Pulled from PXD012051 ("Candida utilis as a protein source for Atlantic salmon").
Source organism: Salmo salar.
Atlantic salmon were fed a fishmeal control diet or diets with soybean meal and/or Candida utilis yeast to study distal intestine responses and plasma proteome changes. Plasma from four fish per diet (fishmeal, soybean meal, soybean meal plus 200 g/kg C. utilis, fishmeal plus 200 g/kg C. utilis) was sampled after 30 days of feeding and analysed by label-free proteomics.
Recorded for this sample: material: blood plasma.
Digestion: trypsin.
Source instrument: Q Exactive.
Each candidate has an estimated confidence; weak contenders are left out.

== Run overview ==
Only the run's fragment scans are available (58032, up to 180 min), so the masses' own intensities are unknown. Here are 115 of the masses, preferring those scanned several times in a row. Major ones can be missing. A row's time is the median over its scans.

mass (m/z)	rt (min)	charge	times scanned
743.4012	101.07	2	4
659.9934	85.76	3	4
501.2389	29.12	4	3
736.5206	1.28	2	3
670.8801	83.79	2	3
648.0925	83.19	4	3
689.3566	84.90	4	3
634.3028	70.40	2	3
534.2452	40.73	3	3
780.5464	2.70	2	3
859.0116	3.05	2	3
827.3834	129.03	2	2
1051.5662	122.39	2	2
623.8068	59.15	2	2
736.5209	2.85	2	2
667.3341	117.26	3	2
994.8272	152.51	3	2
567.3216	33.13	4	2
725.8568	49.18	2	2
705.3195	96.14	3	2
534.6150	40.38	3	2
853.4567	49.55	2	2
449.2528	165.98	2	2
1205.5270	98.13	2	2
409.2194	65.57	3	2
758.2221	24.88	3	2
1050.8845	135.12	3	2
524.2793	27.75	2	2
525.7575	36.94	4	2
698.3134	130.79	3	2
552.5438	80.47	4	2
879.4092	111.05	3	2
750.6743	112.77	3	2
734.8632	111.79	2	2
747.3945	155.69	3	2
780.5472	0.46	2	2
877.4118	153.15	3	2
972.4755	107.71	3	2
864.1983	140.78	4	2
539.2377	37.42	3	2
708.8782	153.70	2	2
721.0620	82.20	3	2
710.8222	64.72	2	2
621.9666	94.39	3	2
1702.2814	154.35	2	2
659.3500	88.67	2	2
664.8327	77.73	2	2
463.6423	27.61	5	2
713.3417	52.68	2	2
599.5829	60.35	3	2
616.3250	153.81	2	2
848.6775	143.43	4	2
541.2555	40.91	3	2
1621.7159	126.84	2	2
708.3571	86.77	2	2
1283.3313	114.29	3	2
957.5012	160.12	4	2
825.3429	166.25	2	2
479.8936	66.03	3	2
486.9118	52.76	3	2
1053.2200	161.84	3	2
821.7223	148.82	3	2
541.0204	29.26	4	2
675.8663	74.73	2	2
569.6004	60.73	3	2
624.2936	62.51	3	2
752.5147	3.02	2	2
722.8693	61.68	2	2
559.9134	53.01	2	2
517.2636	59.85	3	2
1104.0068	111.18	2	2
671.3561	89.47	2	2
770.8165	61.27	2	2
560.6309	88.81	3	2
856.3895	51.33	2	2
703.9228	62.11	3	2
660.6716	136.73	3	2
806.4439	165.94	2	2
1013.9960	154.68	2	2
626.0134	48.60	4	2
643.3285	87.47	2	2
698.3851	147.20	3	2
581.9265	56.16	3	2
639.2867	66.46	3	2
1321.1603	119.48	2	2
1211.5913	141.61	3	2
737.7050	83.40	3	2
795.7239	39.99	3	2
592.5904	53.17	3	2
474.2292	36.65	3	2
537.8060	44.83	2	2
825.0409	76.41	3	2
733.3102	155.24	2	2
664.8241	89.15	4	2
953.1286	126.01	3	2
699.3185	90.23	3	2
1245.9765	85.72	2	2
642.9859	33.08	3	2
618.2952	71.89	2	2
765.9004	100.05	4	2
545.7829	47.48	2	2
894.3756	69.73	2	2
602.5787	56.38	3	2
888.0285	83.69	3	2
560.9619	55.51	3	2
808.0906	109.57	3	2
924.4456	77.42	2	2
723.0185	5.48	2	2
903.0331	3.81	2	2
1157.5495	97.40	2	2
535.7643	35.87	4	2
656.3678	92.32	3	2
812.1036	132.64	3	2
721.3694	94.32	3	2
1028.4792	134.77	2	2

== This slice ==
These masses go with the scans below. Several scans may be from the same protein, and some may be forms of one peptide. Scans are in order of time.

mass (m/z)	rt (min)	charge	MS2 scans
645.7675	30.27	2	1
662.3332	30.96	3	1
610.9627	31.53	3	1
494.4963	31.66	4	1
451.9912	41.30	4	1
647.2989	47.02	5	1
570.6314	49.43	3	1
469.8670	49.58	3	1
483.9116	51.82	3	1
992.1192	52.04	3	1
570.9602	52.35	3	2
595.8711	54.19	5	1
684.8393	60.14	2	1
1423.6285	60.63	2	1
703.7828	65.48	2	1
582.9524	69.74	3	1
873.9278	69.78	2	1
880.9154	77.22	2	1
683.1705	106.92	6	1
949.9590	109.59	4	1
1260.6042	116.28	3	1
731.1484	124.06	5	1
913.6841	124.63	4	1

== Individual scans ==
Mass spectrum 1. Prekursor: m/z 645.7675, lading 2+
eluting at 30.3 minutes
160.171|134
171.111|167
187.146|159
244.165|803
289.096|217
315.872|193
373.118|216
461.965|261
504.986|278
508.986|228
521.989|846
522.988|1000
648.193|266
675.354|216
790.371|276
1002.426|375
Call: QC(cam)PDC(cam)PSAMPK
Assignment confidence: strong
Annotated peaks: y2 244.165, b2 289.096, C(cam)PD internal 373.118, y7 790.371, y9 1002.426

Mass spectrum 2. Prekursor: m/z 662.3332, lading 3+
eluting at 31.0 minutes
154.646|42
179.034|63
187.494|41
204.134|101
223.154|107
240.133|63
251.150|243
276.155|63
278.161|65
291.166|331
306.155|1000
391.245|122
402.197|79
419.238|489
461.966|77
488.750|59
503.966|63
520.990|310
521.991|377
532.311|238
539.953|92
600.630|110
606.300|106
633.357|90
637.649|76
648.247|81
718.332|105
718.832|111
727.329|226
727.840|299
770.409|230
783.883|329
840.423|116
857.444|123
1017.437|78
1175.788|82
Call: (+26)-AAHLLGGETDHSHTLQSGK
Assignment confidence: strong
Annotated peaks: y2 204.134, HL-CO internal 223.154, HL internal 251.150, a3 278.161, y3 291.166, b3 306.155, a4 391.245, y4-NH3 402.197, b4 419.238, y9-H2O++ 488.750, y5 532.311, y17+++ 606.300, y6 633.357, b14-H2O++ 718.332, b14-H2O++ isotope 718.832, y14++ 727.329, y7 770.409, b15++ 783.883, y16++ 840.423, y8 857.444

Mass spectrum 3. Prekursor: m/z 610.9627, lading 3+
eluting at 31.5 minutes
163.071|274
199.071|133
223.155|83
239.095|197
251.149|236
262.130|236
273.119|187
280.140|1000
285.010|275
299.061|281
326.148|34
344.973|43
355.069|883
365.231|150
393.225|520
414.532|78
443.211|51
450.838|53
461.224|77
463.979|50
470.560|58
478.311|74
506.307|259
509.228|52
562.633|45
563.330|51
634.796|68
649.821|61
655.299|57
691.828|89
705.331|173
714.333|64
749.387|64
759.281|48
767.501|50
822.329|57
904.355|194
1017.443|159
Call: AAHLLGGETDHSHTLQSG
Assignment confidence: strong
Annotated peaks: y2 163.071, HL-CO internal 223.155, HL internal 251.149, b3-H2O 262.130, y3-H2O 273.119, b3 280.140, a4 365.231, b4 393.225, a5 478.311, b5 506.307, b6 563.330, b14-H2O++ 705.331, b14++ 714.333, b8 749.387

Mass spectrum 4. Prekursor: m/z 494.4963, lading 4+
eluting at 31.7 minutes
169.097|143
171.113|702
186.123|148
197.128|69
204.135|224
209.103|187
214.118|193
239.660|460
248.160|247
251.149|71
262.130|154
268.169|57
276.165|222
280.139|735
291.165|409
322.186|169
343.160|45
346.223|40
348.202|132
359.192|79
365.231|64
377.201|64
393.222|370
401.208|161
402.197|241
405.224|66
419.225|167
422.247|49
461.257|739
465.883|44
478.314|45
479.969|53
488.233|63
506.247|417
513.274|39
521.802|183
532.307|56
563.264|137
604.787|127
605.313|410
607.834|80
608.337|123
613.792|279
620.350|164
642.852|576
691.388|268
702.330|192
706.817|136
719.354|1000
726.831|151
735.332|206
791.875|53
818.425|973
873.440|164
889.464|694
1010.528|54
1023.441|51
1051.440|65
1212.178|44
Against scan 2, the neutral mass is about 10.02 Da lighter. The peaks in common include scan 2's y2, y3 and y5.
Call: AAHLLGGETDHSH(ox)TLQSGK
Assignment confidence: moderate
Annotated peaks: y2-H2O 186.123, y2 204.135, b3-H2O 262.130, b3 280.139, y3 291.165, AHL internal 322.186, a4 365.231, b4 393.222, y4-NH3 402.197, y4 419.225, y5 532.307, y10++ 563.264, y11-H2O++ 604.787, y11++ 613.792, b7 620.350, y13++ 706.817, y14++ 735.332, y15++ 791.875, y8 873.440

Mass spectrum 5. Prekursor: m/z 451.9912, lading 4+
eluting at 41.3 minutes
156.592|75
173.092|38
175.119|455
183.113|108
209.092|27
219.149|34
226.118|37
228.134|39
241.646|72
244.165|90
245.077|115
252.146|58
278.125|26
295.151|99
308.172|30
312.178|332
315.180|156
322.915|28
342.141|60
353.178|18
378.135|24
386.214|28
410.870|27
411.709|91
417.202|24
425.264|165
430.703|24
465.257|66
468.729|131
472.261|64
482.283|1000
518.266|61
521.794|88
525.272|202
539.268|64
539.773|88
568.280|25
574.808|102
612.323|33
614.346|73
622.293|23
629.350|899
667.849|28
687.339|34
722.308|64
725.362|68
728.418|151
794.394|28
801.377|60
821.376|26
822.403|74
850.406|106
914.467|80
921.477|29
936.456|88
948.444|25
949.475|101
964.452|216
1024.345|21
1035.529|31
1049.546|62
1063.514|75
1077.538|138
Call: INKDRTEGYVFGLHR
Assignment confidence: strong
Annotated peaks: y2++ 156.592, y1 175.119, b2 228.134, y4++ 241.646, y2-NH3 295.151, GLH internal 308.172, y2 312.178, y5++ 315.180, y3 425.264, y4-NH3 465.257, y4 482.283, b9++ 539.268, y5-NH3 612.323, y5 629.350, y11++ 667.849, y12++ 725.362, b8 914.467, b9 1077.538

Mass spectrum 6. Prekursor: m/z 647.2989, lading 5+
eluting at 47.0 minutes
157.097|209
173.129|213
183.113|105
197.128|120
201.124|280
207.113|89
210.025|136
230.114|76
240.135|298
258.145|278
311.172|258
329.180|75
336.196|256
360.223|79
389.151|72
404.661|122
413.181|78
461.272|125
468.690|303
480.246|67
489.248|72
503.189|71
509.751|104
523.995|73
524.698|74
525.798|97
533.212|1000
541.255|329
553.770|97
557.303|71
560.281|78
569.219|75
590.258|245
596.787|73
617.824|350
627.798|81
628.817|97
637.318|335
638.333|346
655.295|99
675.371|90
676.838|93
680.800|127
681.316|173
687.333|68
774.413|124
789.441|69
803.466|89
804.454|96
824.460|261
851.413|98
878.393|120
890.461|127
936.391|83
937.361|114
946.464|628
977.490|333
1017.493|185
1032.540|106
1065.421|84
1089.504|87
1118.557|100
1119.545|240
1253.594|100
Call: GSHSHGMGGQEIVTVNC(cam)EVFENEN(deam)SKKEK
Assignment confidence: weak
Competing matches: GSHSHGMGGQEIVTVNC(cam)EVFEN(deam)ENSKKEK (very weak)
Annotated peaks under the best match: y2-H2O 258.145, C(cam)EV internal 389.151, b9++ 404.661, b10++ 468.690, y8-H2O++ 480.246, y8++ 489.248, VNC(cam)E internal 503.189, b11-NH3++ 524.698, b11++ 533.212, y9++ 553.770, y11++ 676.838, b14-H2O++ 680.800, y14++ 878.393, y8 977.490, b11 1065.421, y9-NH3 1089.504, y10 1253.594

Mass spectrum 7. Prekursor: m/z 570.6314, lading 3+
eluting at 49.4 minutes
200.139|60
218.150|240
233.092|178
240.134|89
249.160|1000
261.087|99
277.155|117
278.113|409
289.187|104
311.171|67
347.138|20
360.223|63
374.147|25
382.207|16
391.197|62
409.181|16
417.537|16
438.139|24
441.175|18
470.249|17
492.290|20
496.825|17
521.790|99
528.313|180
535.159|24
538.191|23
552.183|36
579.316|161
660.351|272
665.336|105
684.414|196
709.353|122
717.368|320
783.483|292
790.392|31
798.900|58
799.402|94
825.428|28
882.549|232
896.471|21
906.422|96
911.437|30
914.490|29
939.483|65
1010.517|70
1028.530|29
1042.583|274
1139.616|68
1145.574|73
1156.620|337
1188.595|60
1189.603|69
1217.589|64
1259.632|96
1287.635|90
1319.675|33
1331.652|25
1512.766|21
Call: LYNYNC(cam)VVRPAAAAK
Assignment confidence: very strong
Annotated peaks: y2-H2O 200.139, y2 218.150, PAA internal 240.134, a2 249.160, b2 277.155, YN internal 278.113, y3 289.187, PAAA internal 311.171, y4 360.223, NC(cam)V internal 374.147, PAAAA internal 382.207, b3 391.197, YNY internal 441.175, y10++ 521.790, y6 528.313, NYNC(cam) internal 552.183, y12++ 660.351, y7 684.414, y13++ 717.368, y8 783.483, y14-NH3++ 790.392, y14++ 798.900, y14++ isotope 799.402, y9 882.549, y10 1042.583, y11 1156.620, y12 1319.675

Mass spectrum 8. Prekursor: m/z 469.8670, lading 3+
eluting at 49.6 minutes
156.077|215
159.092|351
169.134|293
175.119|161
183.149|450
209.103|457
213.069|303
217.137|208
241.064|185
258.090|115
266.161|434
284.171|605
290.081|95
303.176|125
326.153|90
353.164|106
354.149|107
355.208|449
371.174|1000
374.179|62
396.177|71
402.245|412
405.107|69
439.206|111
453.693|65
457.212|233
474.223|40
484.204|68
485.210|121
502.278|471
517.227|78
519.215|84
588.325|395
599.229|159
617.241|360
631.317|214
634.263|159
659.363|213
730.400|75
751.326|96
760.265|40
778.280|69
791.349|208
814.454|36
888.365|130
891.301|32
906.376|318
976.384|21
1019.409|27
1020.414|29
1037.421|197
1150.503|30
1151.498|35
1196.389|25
Call: C(cam)PLMDC(cam)EFAHK
Assignment confidence: very strong
Annotated peaks: AH internal 209.103, b2 258.090, y2-H2O 266.161, y2 284.171, C(cam)E internal 290.081, b3-H2O 353.164, y3 355.208, b3 371.174, y6++ 396.177, DC(cam)E internal 405.107, y7++ 453.693, PLMD internal 457.212, b4-H2O 484.204, EFAH internal 485.210, y4 502.278, y8++ 519.215, b5-H2O 599.229, b5 617.241, y5 631.317, y6 791.349, y7-H2O 888.365, y7 906.376, y8-H2O 1019.409, y8-H2O isotope 1020.414, y8 1037.421, y9 1150.503, y9 isotope 1151.498

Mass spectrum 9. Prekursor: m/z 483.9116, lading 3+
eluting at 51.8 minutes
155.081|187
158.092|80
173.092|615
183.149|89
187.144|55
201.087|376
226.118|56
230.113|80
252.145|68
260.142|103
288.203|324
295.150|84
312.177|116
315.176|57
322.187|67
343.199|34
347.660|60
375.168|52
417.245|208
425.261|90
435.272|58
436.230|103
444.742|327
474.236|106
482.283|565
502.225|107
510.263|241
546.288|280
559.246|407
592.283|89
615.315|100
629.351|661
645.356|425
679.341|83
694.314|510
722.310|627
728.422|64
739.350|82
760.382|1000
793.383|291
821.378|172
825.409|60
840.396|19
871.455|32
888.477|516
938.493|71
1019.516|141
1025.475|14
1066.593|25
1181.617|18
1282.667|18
Against scan 5, this peptide measures about 355.22 Da lighter. The peaks in common include that scan's y2, y3, y4, y5 and y5++. Moved by the same mass: scan 5's b8 to 559.246 (b5 here), b9 to 722.310 (b6 here).
Call: DRTEGYVFGLHR
Assignment confidence: very strong
Annotated peaks: y1-NH3 158.092, y2-NH3 295.150, y2 312.177, y5++ 315.176, y3 425.261, y4 482.283, b4 502.225, b5 559.246, y5 629.351, a6 694.314, b6 722.310, y6 728.422, a7 793.383, b7 821.378, b9 1025.475

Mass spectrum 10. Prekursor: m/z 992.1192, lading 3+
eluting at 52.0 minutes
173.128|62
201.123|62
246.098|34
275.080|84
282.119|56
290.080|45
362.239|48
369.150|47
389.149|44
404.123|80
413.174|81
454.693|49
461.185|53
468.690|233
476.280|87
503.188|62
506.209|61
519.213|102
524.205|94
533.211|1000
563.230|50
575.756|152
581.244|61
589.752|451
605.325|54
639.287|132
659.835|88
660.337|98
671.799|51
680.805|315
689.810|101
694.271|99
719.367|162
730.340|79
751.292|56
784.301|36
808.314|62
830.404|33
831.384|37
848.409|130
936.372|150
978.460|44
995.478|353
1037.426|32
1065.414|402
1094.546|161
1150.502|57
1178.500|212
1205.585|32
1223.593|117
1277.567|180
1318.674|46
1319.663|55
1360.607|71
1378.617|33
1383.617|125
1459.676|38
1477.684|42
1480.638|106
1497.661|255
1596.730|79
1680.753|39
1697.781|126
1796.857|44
Call: GSHSHGMGGQEIVTVNC(cam)EVFENENSKK
Assignment confidence: very strong
Annotated peaks: VT-CO internal 173.128, VT internal 201.123, NC(cam) internal 275.080, b3 282.119, C(cam)E internal 290.080, y3 362.239, b4 369.150, C(cam)EV internal 389.149, NC(cam)E internal 404.123, b10++ 468.690, y4 476.280, VNC(cam)E internal 503.188, b5 506.209, b11-H2O++ 524.205, b11++ 533.211, b6 563.230, b12-NH3++ 581.244, b12++ 589.752, y5 605.325, b13++ 639.287, b14-H2O++ 680.805, b14++ 689.810, b7 694.271, y6 719.367, b15-H2O++ 730.340, b8 751.292, b9 808.314, y7-H2O 830.404, y7-NH3 831.384, y7 848.409, b10 936.372, y8-NH3 978.460, y8 995.478, a11 1037.426, b11 1065.414, y9 1094.546, a12 1150.502, b12 1178.500, y10-H2O 1205.585, y10 1223.593, b13 1277.567, b14-H2O 1360.607, b14 1378.617, y11 1383.617, b15-H2O 1459.676, b15 1477.684, y12-NH3 1480.638, y12 1497.661, y13 1596.730, y14-NH3 1680.753, y14 1697.781, y15 1796.857

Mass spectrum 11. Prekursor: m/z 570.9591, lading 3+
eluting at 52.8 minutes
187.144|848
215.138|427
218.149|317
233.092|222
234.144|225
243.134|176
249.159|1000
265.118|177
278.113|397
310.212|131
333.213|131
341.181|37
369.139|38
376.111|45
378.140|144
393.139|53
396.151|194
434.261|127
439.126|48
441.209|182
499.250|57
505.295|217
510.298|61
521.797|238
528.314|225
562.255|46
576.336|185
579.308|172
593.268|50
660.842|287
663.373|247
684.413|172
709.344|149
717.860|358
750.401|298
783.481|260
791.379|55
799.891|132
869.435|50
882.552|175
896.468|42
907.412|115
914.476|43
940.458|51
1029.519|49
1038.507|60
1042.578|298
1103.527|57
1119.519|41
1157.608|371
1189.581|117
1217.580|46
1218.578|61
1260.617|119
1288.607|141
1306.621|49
Against scan 7, this peptide measures about 0.98 Da heavier. Shared peaks include scan 7's y2, y6, y7, y8, y9, y10 and y10++. Shifted by that mass, divided by the ion's charge: scan 7's y11 to 1157.608, y12++ to 660.842, y13++ to 717.860.
Call: LYNYN(deam)C(cam)VVRPAAAAK
Assignment confidence: very strong
Annotated peaks: y2 218.149, a2 249.159, YN internal 278.113, NYN(deam) internal 393.139, YN(deam)C(cam) internal 439.126, y10++ 521.797, y6 528.314, y11++ 579.308, y12++ 660.842, y7 684.413, y13-NH3++ 709.344, y13++ 717.860, y8 783.481, y9 882.552, y10 1042.578, y11 1157.608

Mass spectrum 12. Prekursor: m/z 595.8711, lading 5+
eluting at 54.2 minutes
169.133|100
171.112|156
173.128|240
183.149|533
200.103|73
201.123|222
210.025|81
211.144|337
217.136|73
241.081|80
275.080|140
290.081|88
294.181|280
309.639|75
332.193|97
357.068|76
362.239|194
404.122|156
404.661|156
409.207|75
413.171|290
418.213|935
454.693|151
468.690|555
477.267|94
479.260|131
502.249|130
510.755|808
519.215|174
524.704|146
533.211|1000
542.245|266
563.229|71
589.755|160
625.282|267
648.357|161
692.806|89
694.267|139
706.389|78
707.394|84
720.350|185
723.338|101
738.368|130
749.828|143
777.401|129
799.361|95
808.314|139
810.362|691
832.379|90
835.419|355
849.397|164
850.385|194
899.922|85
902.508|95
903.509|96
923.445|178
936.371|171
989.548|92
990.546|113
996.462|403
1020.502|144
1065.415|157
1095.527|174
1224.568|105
Relative to scan 10, the neutral mass is about 0.98 Da heavier. Recurring here: scan 10's b7, b9, b10, b10++, b11, b11++, b12++ and y3. Shifted by that mass: that scan's y4 to 477.267, y6 to 720.350, y7 to 849.397, y8 to 996.462, y9 to 1095.527.
Call: GSHSHGMGGQEIVTVNC(cam)EVFENEN(deam)SKK
Assignment confidence: strong
Annotated peaks: y3 362.239, NC(cam)E internal 404.122, b9++ 404.661, b10++ 468.690, y4 477.267, b11-NH3++ 524.704, b11++ 533.211, b6 563.229, b12++ 589.755, y11++ 692.806, b7 694.267, y6 720.350, y18+++ 723.338, y12++ 749.828, y13++ 799.361, b9 808.314, y7 849.397, b10 936.371, y8 996.462, b11 1065.415, y9 1095.527, y10 1224.568

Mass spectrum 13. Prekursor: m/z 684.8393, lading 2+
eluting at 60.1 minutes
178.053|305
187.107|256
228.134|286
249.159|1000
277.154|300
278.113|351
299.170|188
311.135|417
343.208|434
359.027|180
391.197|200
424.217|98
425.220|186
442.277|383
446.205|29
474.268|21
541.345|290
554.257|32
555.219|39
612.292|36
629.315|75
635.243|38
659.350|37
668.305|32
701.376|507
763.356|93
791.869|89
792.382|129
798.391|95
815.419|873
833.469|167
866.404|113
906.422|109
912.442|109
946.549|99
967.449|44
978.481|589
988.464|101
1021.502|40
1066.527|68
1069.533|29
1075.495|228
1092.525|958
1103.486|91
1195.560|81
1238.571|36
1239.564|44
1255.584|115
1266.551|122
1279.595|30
Relative to scan 7, this peptide measures about 341.21 Da lighter. The peaks in common include that scan's b2 and b3. Shifted by that mass: scan 7's y6 to 187.107 (y2 here), y7 to 343.208 (y3 here), y8 to 442.277 (y4 here), y9 to 541.345 (y5 here), y10 to 701.376 (y6 here).
Call: LYNYNC(cam)VVRPA
Assignment confidence: very strong
Annotated peaks: y2 187.107, a2 249.159, b2 277.154, YN internal 278.113, y3 343.208, b3 391.197, y4 442.277, y5 541.345, b4 554.257, YNYN internal 555.219, b5 668.305, y6 701.376, y7-NH3 798.391, y7 815.419, y8 978.481, y9-NH3 1075.495, y9 1092.525, y10-NH3 1238.571, y10 1255.584

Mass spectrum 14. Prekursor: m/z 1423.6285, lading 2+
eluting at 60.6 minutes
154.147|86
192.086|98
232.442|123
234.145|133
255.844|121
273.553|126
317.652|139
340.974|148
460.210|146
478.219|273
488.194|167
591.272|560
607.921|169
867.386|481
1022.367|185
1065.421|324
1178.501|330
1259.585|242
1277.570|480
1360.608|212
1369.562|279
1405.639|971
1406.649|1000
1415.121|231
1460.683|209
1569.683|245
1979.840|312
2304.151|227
Relative to scan 10, the neutral mass is about 128.09 Da lighter. Shared peaks include scan 10's b11, b12 and b13. Shifted by that mass: that scan's y3 to 234.145 (y2 here), y6 to 591.272 (y5 here), y8 to 867.386 (y7 here), y12 to 1369.562 (y11 here), y14 to 1569.683 (y13 here).
Call: GSHSHGMGGQEIVTVNC(cam)EVFENENSK
Assignment confidence: strong
Annotated peaks: y2 234.145, y4-NH3 460.210, b5-H2O 488.194, y5 591.272, y7 867.386, b11 1065.421, b12 1178.501, b13 1277.570, b14-H2O 1360.608, y11 1369.562, precursor-NH3++ 1415.121, y13 1569.683

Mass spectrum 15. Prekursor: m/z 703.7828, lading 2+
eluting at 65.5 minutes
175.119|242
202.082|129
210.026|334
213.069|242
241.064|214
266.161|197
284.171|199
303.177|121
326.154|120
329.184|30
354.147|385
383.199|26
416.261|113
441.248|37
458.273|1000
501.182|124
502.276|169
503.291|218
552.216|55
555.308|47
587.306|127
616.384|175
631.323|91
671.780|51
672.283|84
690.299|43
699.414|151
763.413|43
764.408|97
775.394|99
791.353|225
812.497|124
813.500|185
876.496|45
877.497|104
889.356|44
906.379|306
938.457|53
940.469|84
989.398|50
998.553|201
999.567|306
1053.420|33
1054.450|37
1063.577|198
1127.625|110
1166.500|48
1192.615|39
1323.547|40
Compared with scan 8, the neutral mass is about 1.03 Da lighter. Shared peaks include scan 8's y2, y4, y5, y6 and y7.
Call: C(pyrocam)PLM(ox)DC(cam)EFAHK
Assignment confidence: moderate
Annotated peaks: a2 213.069, b2 241.064, y2-H2O 266.161, y2 284.171, a3 326.154, b3 354.147, b4 501.182, y4 502.276, b5-CH4SO 552.216, y5 631.323, precursor-CH4SO++ 671.780, precursor-CH4SO++ isotope 672.283, y6 791.353, y7-NH3 889.356, y7 906.379, y8 1053.420, y9 1166.500

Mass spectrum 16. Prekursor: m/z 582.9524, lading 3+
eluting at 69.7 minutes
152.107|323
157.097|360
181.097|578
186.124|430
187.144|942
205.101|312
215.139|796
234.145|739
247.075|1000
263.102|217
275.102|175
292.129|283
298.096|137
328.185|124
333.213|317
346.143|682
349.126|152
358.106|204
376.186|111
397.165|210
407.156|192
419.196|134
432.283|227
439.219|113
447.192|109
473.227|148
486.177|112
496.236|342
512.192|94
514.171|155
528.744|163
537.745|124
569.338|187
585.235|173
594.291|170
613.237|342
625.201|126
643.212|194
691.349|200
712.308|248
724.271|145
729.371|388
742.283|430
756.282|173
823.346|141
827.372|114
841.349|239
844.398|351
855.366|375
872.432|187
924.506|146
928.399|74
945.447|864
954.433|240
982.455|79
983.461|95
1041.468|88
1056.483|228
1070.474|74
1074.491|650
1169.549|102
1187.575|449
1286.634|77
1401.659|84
Call: LTMDVLETDC(cam)HVVSK
Assignment confidence: very strong
Annotated peaks: a2 187.144, b2 215.139, y2 234.145, MD internal 247.075, C(cam)H internal 298.096, DVL internal 328.185, y3 333.213, MDV internal 346.143, C(cam)HV internal 397.165, y4 432.283, TMDV internal 447.192, y8++ 473.227, C(cam)HVV internal 496.236, DC(cam)HV internal 512.192, TDC(cam)H internal 514.171, y9-H2O++ 528.744, y9++ 537.745, y5 569.338, y10++ 594.291, y6 729.371, y7-NH3 827.372, y7 844.398, y8 945.447, y9-H2O 1056.483, y9 1074.491, y10-H2O 1169.549, y10 1187.575, y11 1286.634, y12 1401.659

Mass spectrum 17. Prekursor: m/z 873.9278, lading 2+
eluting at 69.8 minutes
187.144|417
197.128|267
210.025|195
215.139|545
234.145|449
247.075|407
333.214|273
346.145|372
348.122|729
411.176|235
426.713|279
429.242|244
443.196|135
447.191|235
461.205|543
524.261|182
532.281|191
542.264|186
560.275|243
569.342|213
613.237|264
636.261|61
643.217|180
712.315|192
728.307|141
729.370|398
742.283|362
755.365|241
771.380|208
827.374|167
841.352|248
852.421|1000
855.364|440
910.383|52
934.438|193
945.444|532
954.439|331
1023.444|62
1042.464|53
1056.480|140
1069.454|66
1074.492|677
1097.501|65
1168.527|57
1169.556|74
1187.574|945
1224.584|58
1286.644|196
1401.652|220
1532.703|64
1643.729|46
The same neutral mass as scan 16, in a different charge state and at about the same time. Recurring here: scan 16's y3, y5, y6, y8, y9, y10, y11 and y12.
Call: LTMDVLETDC(cam)HVVSK
Assignment confidence: very strong
Annotated peaks: a2 187.144, b2-H2O 197.128, b2 215.139, y2 234.145, MD internal 247.075, y3 333.214, MDV internal 346.145, TMD internal 348.122, b4-H2O 443.196, TMDV internal 447.191, b4 461.205, a5 532.281, b5-H2O 542.264, b5 560.275, y5 569.342, y6 729.370, y7-NH3 827.374, y8 945.444, y9-H2O 1056.480, y9 1074.492, y10-H2O 1169.556, y10 1187.574, y11 1286.644, y12 1401.652, y13 1532.703

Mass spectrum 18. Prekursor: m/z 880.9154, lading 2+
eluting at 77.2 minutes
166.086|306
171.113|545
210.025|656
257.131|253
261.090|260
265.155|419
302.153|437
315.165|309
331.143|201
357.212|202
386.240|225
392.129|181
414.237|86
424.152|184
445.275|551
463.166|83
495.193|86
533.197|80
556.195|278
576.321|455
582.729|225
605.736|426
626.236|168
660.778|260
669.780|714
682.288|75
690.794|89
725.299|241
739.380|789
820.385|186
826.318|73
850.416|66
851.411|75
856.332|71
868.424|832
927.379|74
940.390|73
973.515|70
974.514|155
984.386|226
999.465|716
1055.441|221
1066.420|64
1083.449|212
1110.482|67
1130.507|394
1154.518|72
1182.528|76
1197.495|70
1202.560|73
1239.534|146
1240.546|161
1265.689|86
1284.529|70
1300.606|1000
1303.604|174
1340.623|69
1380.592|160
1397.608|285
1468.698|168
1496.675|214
Call: LSNVNQMEHGETGVVF
Assignment confidence: strong
Annotated peaks: y1 166.086, y2 265.155, b3 315.165, a4 386.240, b4 414.237, b13-NH3++ 690.794, b10 1110.482, b11 1239.534, b11 isotope 1240.546, b13-NH3 1380.592, b13 1397.608, b14 1496.675

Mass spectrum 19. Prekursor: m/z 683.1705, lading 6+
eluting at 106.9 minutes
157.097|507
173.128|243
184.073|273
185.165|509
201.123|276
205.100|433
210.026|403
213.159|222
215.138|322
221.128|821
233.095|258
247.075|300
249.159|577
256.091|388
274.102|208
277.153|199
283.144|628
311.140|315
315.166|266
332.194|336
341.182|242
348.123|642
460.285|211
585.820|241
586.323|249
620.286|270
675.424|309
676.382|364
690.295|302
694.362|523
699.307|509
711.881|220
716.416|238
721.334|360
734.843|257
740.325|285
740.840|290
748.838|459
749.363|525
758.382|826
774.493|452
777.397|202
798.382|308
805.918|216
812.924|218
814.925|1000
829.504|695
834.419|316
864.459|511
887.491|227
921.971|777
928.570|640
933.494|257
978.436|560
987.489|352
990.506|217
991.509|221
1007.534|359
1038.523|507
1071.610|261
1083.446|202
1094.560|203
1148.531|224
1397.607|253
Call: LSNVNQMEHGETGVVFYLTMDVLETDC(cam)HVVSKKNAK isolated at M+1
Assignment confidence: strong
Annotated peaks: a2 173.128, b2 201.123, b3 315.166, y3 332.194, TMD internal 348.123, y4 460.285, y10++ 585.820, y10++ isotope 586.323, y6 675.424, b13-H2O++ 690.295, b13++ 699.307, b14-NH3++ 740.325, b14++ 748.838, y13++ 758.382, y7 774.493, b15++ 798.382, y14-H2O++ 805.918, y14++ 814.925, y15++ 864.459, y16++ 921.971, y17++ 987.489, y19++ 1094.560, b13 1397.607

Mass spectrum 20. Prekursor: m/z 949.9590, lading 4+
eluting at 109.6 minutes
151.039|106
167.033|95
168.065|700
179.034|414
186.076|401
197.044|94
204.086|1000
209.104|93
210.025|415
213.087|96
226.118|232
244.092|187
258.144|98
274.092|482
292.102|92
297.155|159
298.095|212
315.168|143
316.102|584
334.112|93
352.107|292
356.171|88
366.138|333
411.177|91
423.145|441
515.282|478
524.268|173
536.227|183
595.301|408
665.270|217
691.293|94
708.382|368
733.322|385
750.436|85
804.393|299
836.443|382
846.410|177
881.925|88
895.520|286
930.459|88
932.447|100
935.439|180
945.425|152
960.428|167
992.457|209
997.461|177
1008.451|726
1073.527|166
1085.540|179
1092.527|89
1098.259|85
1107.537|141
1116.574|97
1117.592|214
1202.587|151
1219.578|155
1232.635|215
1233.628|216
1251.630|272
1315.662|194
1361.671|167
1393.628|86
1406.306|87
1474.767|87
Call: LSNVNQMEHGETGVVFYLTM(ox)DVLETDC(cam)HVVSKK isolated at M+1
Assignment confidence: very weak
Competing matches: LSNVNQM(ox)EHGETGVVFYLTMDVLETDC(cam)HVVSKK isolated at M+1 (very weak)
Annotated peaks under the best match: b3-H2O 297.155, b3 315.168, y9 1073.527, y18-NH3++ 1092.527, y10 1202.587, y11 1315.662

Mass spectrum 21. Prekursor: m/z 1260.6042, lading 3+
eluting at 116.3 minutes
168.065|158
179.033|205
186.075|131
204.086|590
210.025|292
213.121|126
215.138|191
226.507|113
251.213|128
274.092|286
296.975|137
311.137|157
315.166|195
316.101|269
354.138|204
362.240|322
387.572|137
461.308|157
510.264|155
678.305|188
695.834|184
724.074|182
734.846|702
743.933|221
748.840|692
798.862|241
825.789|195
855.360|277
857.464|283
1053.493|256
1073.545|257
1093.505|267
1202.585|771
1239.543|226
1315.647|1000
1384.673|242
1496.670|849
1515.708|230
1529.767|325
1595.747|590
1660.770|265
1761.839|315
Against scan 18, this peptide measures about 2018.97 Da heavier. The peaks in common include scan 18's b3, b11 and b14.
Call: LSNVNQMEHGETGVVFYLTMDVLETDC(cam)HVVSKK
Assignment confidence: strong
Annotated peaks: LT internal 215.138, FY internal 311.137, b3 315.166, y3 362.240, y4 461.308, b5-H2O 510.264, b14++ 748.840, y7 857.464, b9 1053.493, y9 1073.545, y10 1202.585, b11 1239.543, y11 1315.647, b14 1496.670, y13 1529.767, b15 1595.747, y15 1761.839

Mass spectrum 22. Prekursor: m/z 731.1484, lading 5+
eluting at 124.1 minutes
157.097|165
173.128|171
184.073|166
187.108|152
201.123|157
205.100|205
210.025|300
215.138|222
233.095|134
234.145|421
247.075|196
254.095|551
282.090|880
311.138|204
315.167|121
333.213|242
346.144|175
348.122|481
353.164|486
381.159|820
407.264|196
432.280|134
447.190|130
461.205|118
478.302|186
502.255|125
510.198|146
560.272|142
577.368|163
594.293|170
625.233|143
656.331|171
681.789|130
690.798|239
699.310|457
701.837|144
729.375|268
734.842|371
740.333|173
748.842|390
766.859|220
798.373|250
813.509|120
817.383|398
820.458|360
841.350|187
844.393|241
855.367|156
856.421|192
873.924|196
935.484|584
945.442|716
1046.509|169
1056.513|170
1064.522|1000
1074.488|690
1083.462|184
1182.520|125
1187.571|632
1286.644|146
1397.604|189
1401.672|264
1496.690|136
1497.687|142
Relative to scan 21, the neutral mass is about 128.09 Da lighter. Recurring here: that scan's b3, b14 and b14++. Shifted by that mass: that scan's y4 to 333.213 (y3 here), y7 to 729.375 (y6 here), y9 to 945.442 (y8 here), y10 to 1074.488 (y9 here), y11 to 1187.571 (y10 here).
Call: LSNVNQMEHGETGVVFYLTMDVLETDC(cam)HVVSK
Assignment confidence: very strong
Annotated peaks: GV internal 157.097, a2 173.128, VS internal 187.108, b2 201.123, TM-CO internal 205.100, LT internal 215.138, TM internal 233.095, y2 234.145, MD internal 247.075, FY internal 311.138, b3 315.167, y3 333.213, MDV internal 346.144, TMD internal 348.122, y4 432.280, TMDV internal 447.190, LTMD internal 461.205, y10++ 594.293, b6 656.331, b13-NH3++ 690.798, b13++ 699.310, y6 729.375, b14-NH3++ 740.333, b14++ 748.842, y13++ 766.859, b15++ 798.373, y14++ 817.383, y7 844.393, y15++ 873.924, y8 945.442, y9 1074.488, y10 1187.571, y11 1286.644, b13 1397.604, y12 1401.672, b14 1496.690, b14 isotope 1497.687

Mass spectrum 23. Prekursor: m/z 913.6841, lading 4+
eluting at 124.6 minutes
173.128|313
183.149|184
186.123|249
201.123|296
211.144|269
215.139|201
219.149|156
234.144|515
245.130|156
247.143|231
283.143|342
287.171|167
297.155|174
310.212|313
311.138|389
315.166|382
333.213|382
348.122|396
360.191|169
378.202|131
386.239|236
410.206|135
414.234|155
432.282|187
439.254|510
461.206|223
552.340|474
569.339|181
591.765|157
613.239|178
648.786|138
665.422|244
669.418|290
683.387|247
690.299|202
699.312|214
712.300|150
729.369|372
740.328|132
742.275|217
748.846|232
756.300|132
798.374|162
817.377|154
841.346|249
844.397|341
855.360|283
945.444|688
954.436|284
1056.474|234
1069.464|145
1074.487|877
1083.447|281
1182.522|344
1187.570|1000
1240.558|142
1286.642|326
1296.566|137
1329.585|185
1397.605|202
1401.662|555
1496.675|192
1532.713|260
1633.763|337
The same neutral mass as scan 22, at another charge. The peaks in common include that scan's y6, y7, y8, y9, y10, y11, y12 and y14++.
Call: LSNVNQMEHGETGVVFYLTMDVLETDC(cam)HVVSK
Assignment confidence: very strong
Annotated peaks: a2 173.128, b2 201.123, LT internal 215.139, VF-CO internal 219.149, y2 234.144, VF internal 247.143, FY-CO internal 283.143, a3 287.171, b3-H2O 297.155, FY internal 311.138, b3 315.166, y3 333.213, TMD internal 348.122, YLT-H2O internal 360.191, YLT internal 378.202, a4 386.239, VFY internal 410.206, b4 414.234, y4 432.282, LTMD internal 461.206, y5 569.339, b13-H2O++ 690.299, b13++ 699.312, y6 729.369, b14-NH3++ 740.328, b14++ 748.846, b15++ 798.374, y14++ 817.377, y7 844.397, y8 945.444, y9-H2O 1056.474, y9 1074.487, y10 1187.570, y11 1286.642, b13 1397.605, y12 1401.662, b14 1496.675, y13 1532.713, y14 1633.763

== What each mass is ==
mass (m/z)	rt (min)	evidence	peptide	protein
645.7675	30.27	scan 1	QC(cam)PDC(cam)PSAMPK	fetub
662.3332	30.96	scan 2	(+26)-AAHLLGGETDHSHTLQSGK	fetub
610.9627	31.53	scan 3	AAHLLGGETDHSHTLQSG	fetub
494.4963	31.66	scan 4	AAHLLGGETDHSH(ox)TLQSGK (uncertain)	fetub, if the peptide is right
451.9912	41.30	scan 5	INKDRTEGYVFGLHR	fetub
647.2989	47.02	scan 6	GSHSHGMGGQEIVTVNC(cam)EVFENEN(deam)SKKEK (only a guess)	fetub, if the peptide is right
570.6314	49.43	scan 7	LYNYNC(cam)VVRPAAAAK	fetub
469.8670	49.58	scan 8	C(cam)PLMDC(cam)EFAHK	fetub
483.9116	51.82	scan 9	DRTEGYVFGLHR	fetub
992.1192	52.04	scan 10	GSHSHGMGGQEIVTVNC(cam)EVFENENSKK	fetub
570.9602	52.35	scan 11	LYNYN(deam)C(cam)VVRPAAAAK	fetub
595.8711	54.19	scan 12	GSHSHGMGGQEIVTVNC(cam)EVFENEN(deam)SKK	fetub
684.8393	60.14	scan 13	LYNYNC(cam)VVRPA	fetub
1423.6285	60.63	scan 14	GSHSHGMGGQEIVTVNC(cam)EVFENENSK	fetub
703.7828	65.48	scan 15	C(pyrocam)PLM(ox)DC(cam)EFAHK (uncertain)	fetub, if the peptide is right
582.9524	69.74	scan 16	LTMDVLETDC(cam)HVVSK	fetub
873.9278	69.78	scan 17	LTMDVLETDC(cam)HVVSK	fetub
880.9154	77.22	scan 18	LSNVNQMEHGETGVVF	fetub
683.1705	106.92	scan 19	LSNVNQMEHGETGVVFYLTMDVLETDC(cam)HVVSKKNAK isolated at M+1	fetub
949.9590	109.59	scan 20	LSNVNQMEHGETGVVFYLTM(ox)DVLETDC(cam)HVVSKK isolated at M+1 (only a guess)	fetub, if the peptide is right
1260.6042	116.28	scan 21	LSNVNQMEHGETGVVFYLTMDVLETDC(cam)HVVSKK	fetub
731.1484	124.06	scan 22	LSNVNQMEHGETGVVFYLTMDVLETDC(cam)HVVSK	fetub
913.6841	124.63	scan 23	LSNVNQMEHGETGVVFYLTMDVLETDC(cam)HVVSK	fetub

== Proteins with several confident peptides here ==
- Scans 1, 2, 3, 5, 7, 8, 9, 10, 11, 12, 13, 14, 16, 17, 18, 19, 21, 22 and 23: 15 peptides of Fetuin B (fetub, A0A1S3KK24). These scans cover residues 45-95, 126-140, 144-154, 221-231, 236-262 and 265-283 of its 515 residues. Scans 4, 6, 15 and 20 may belong here too.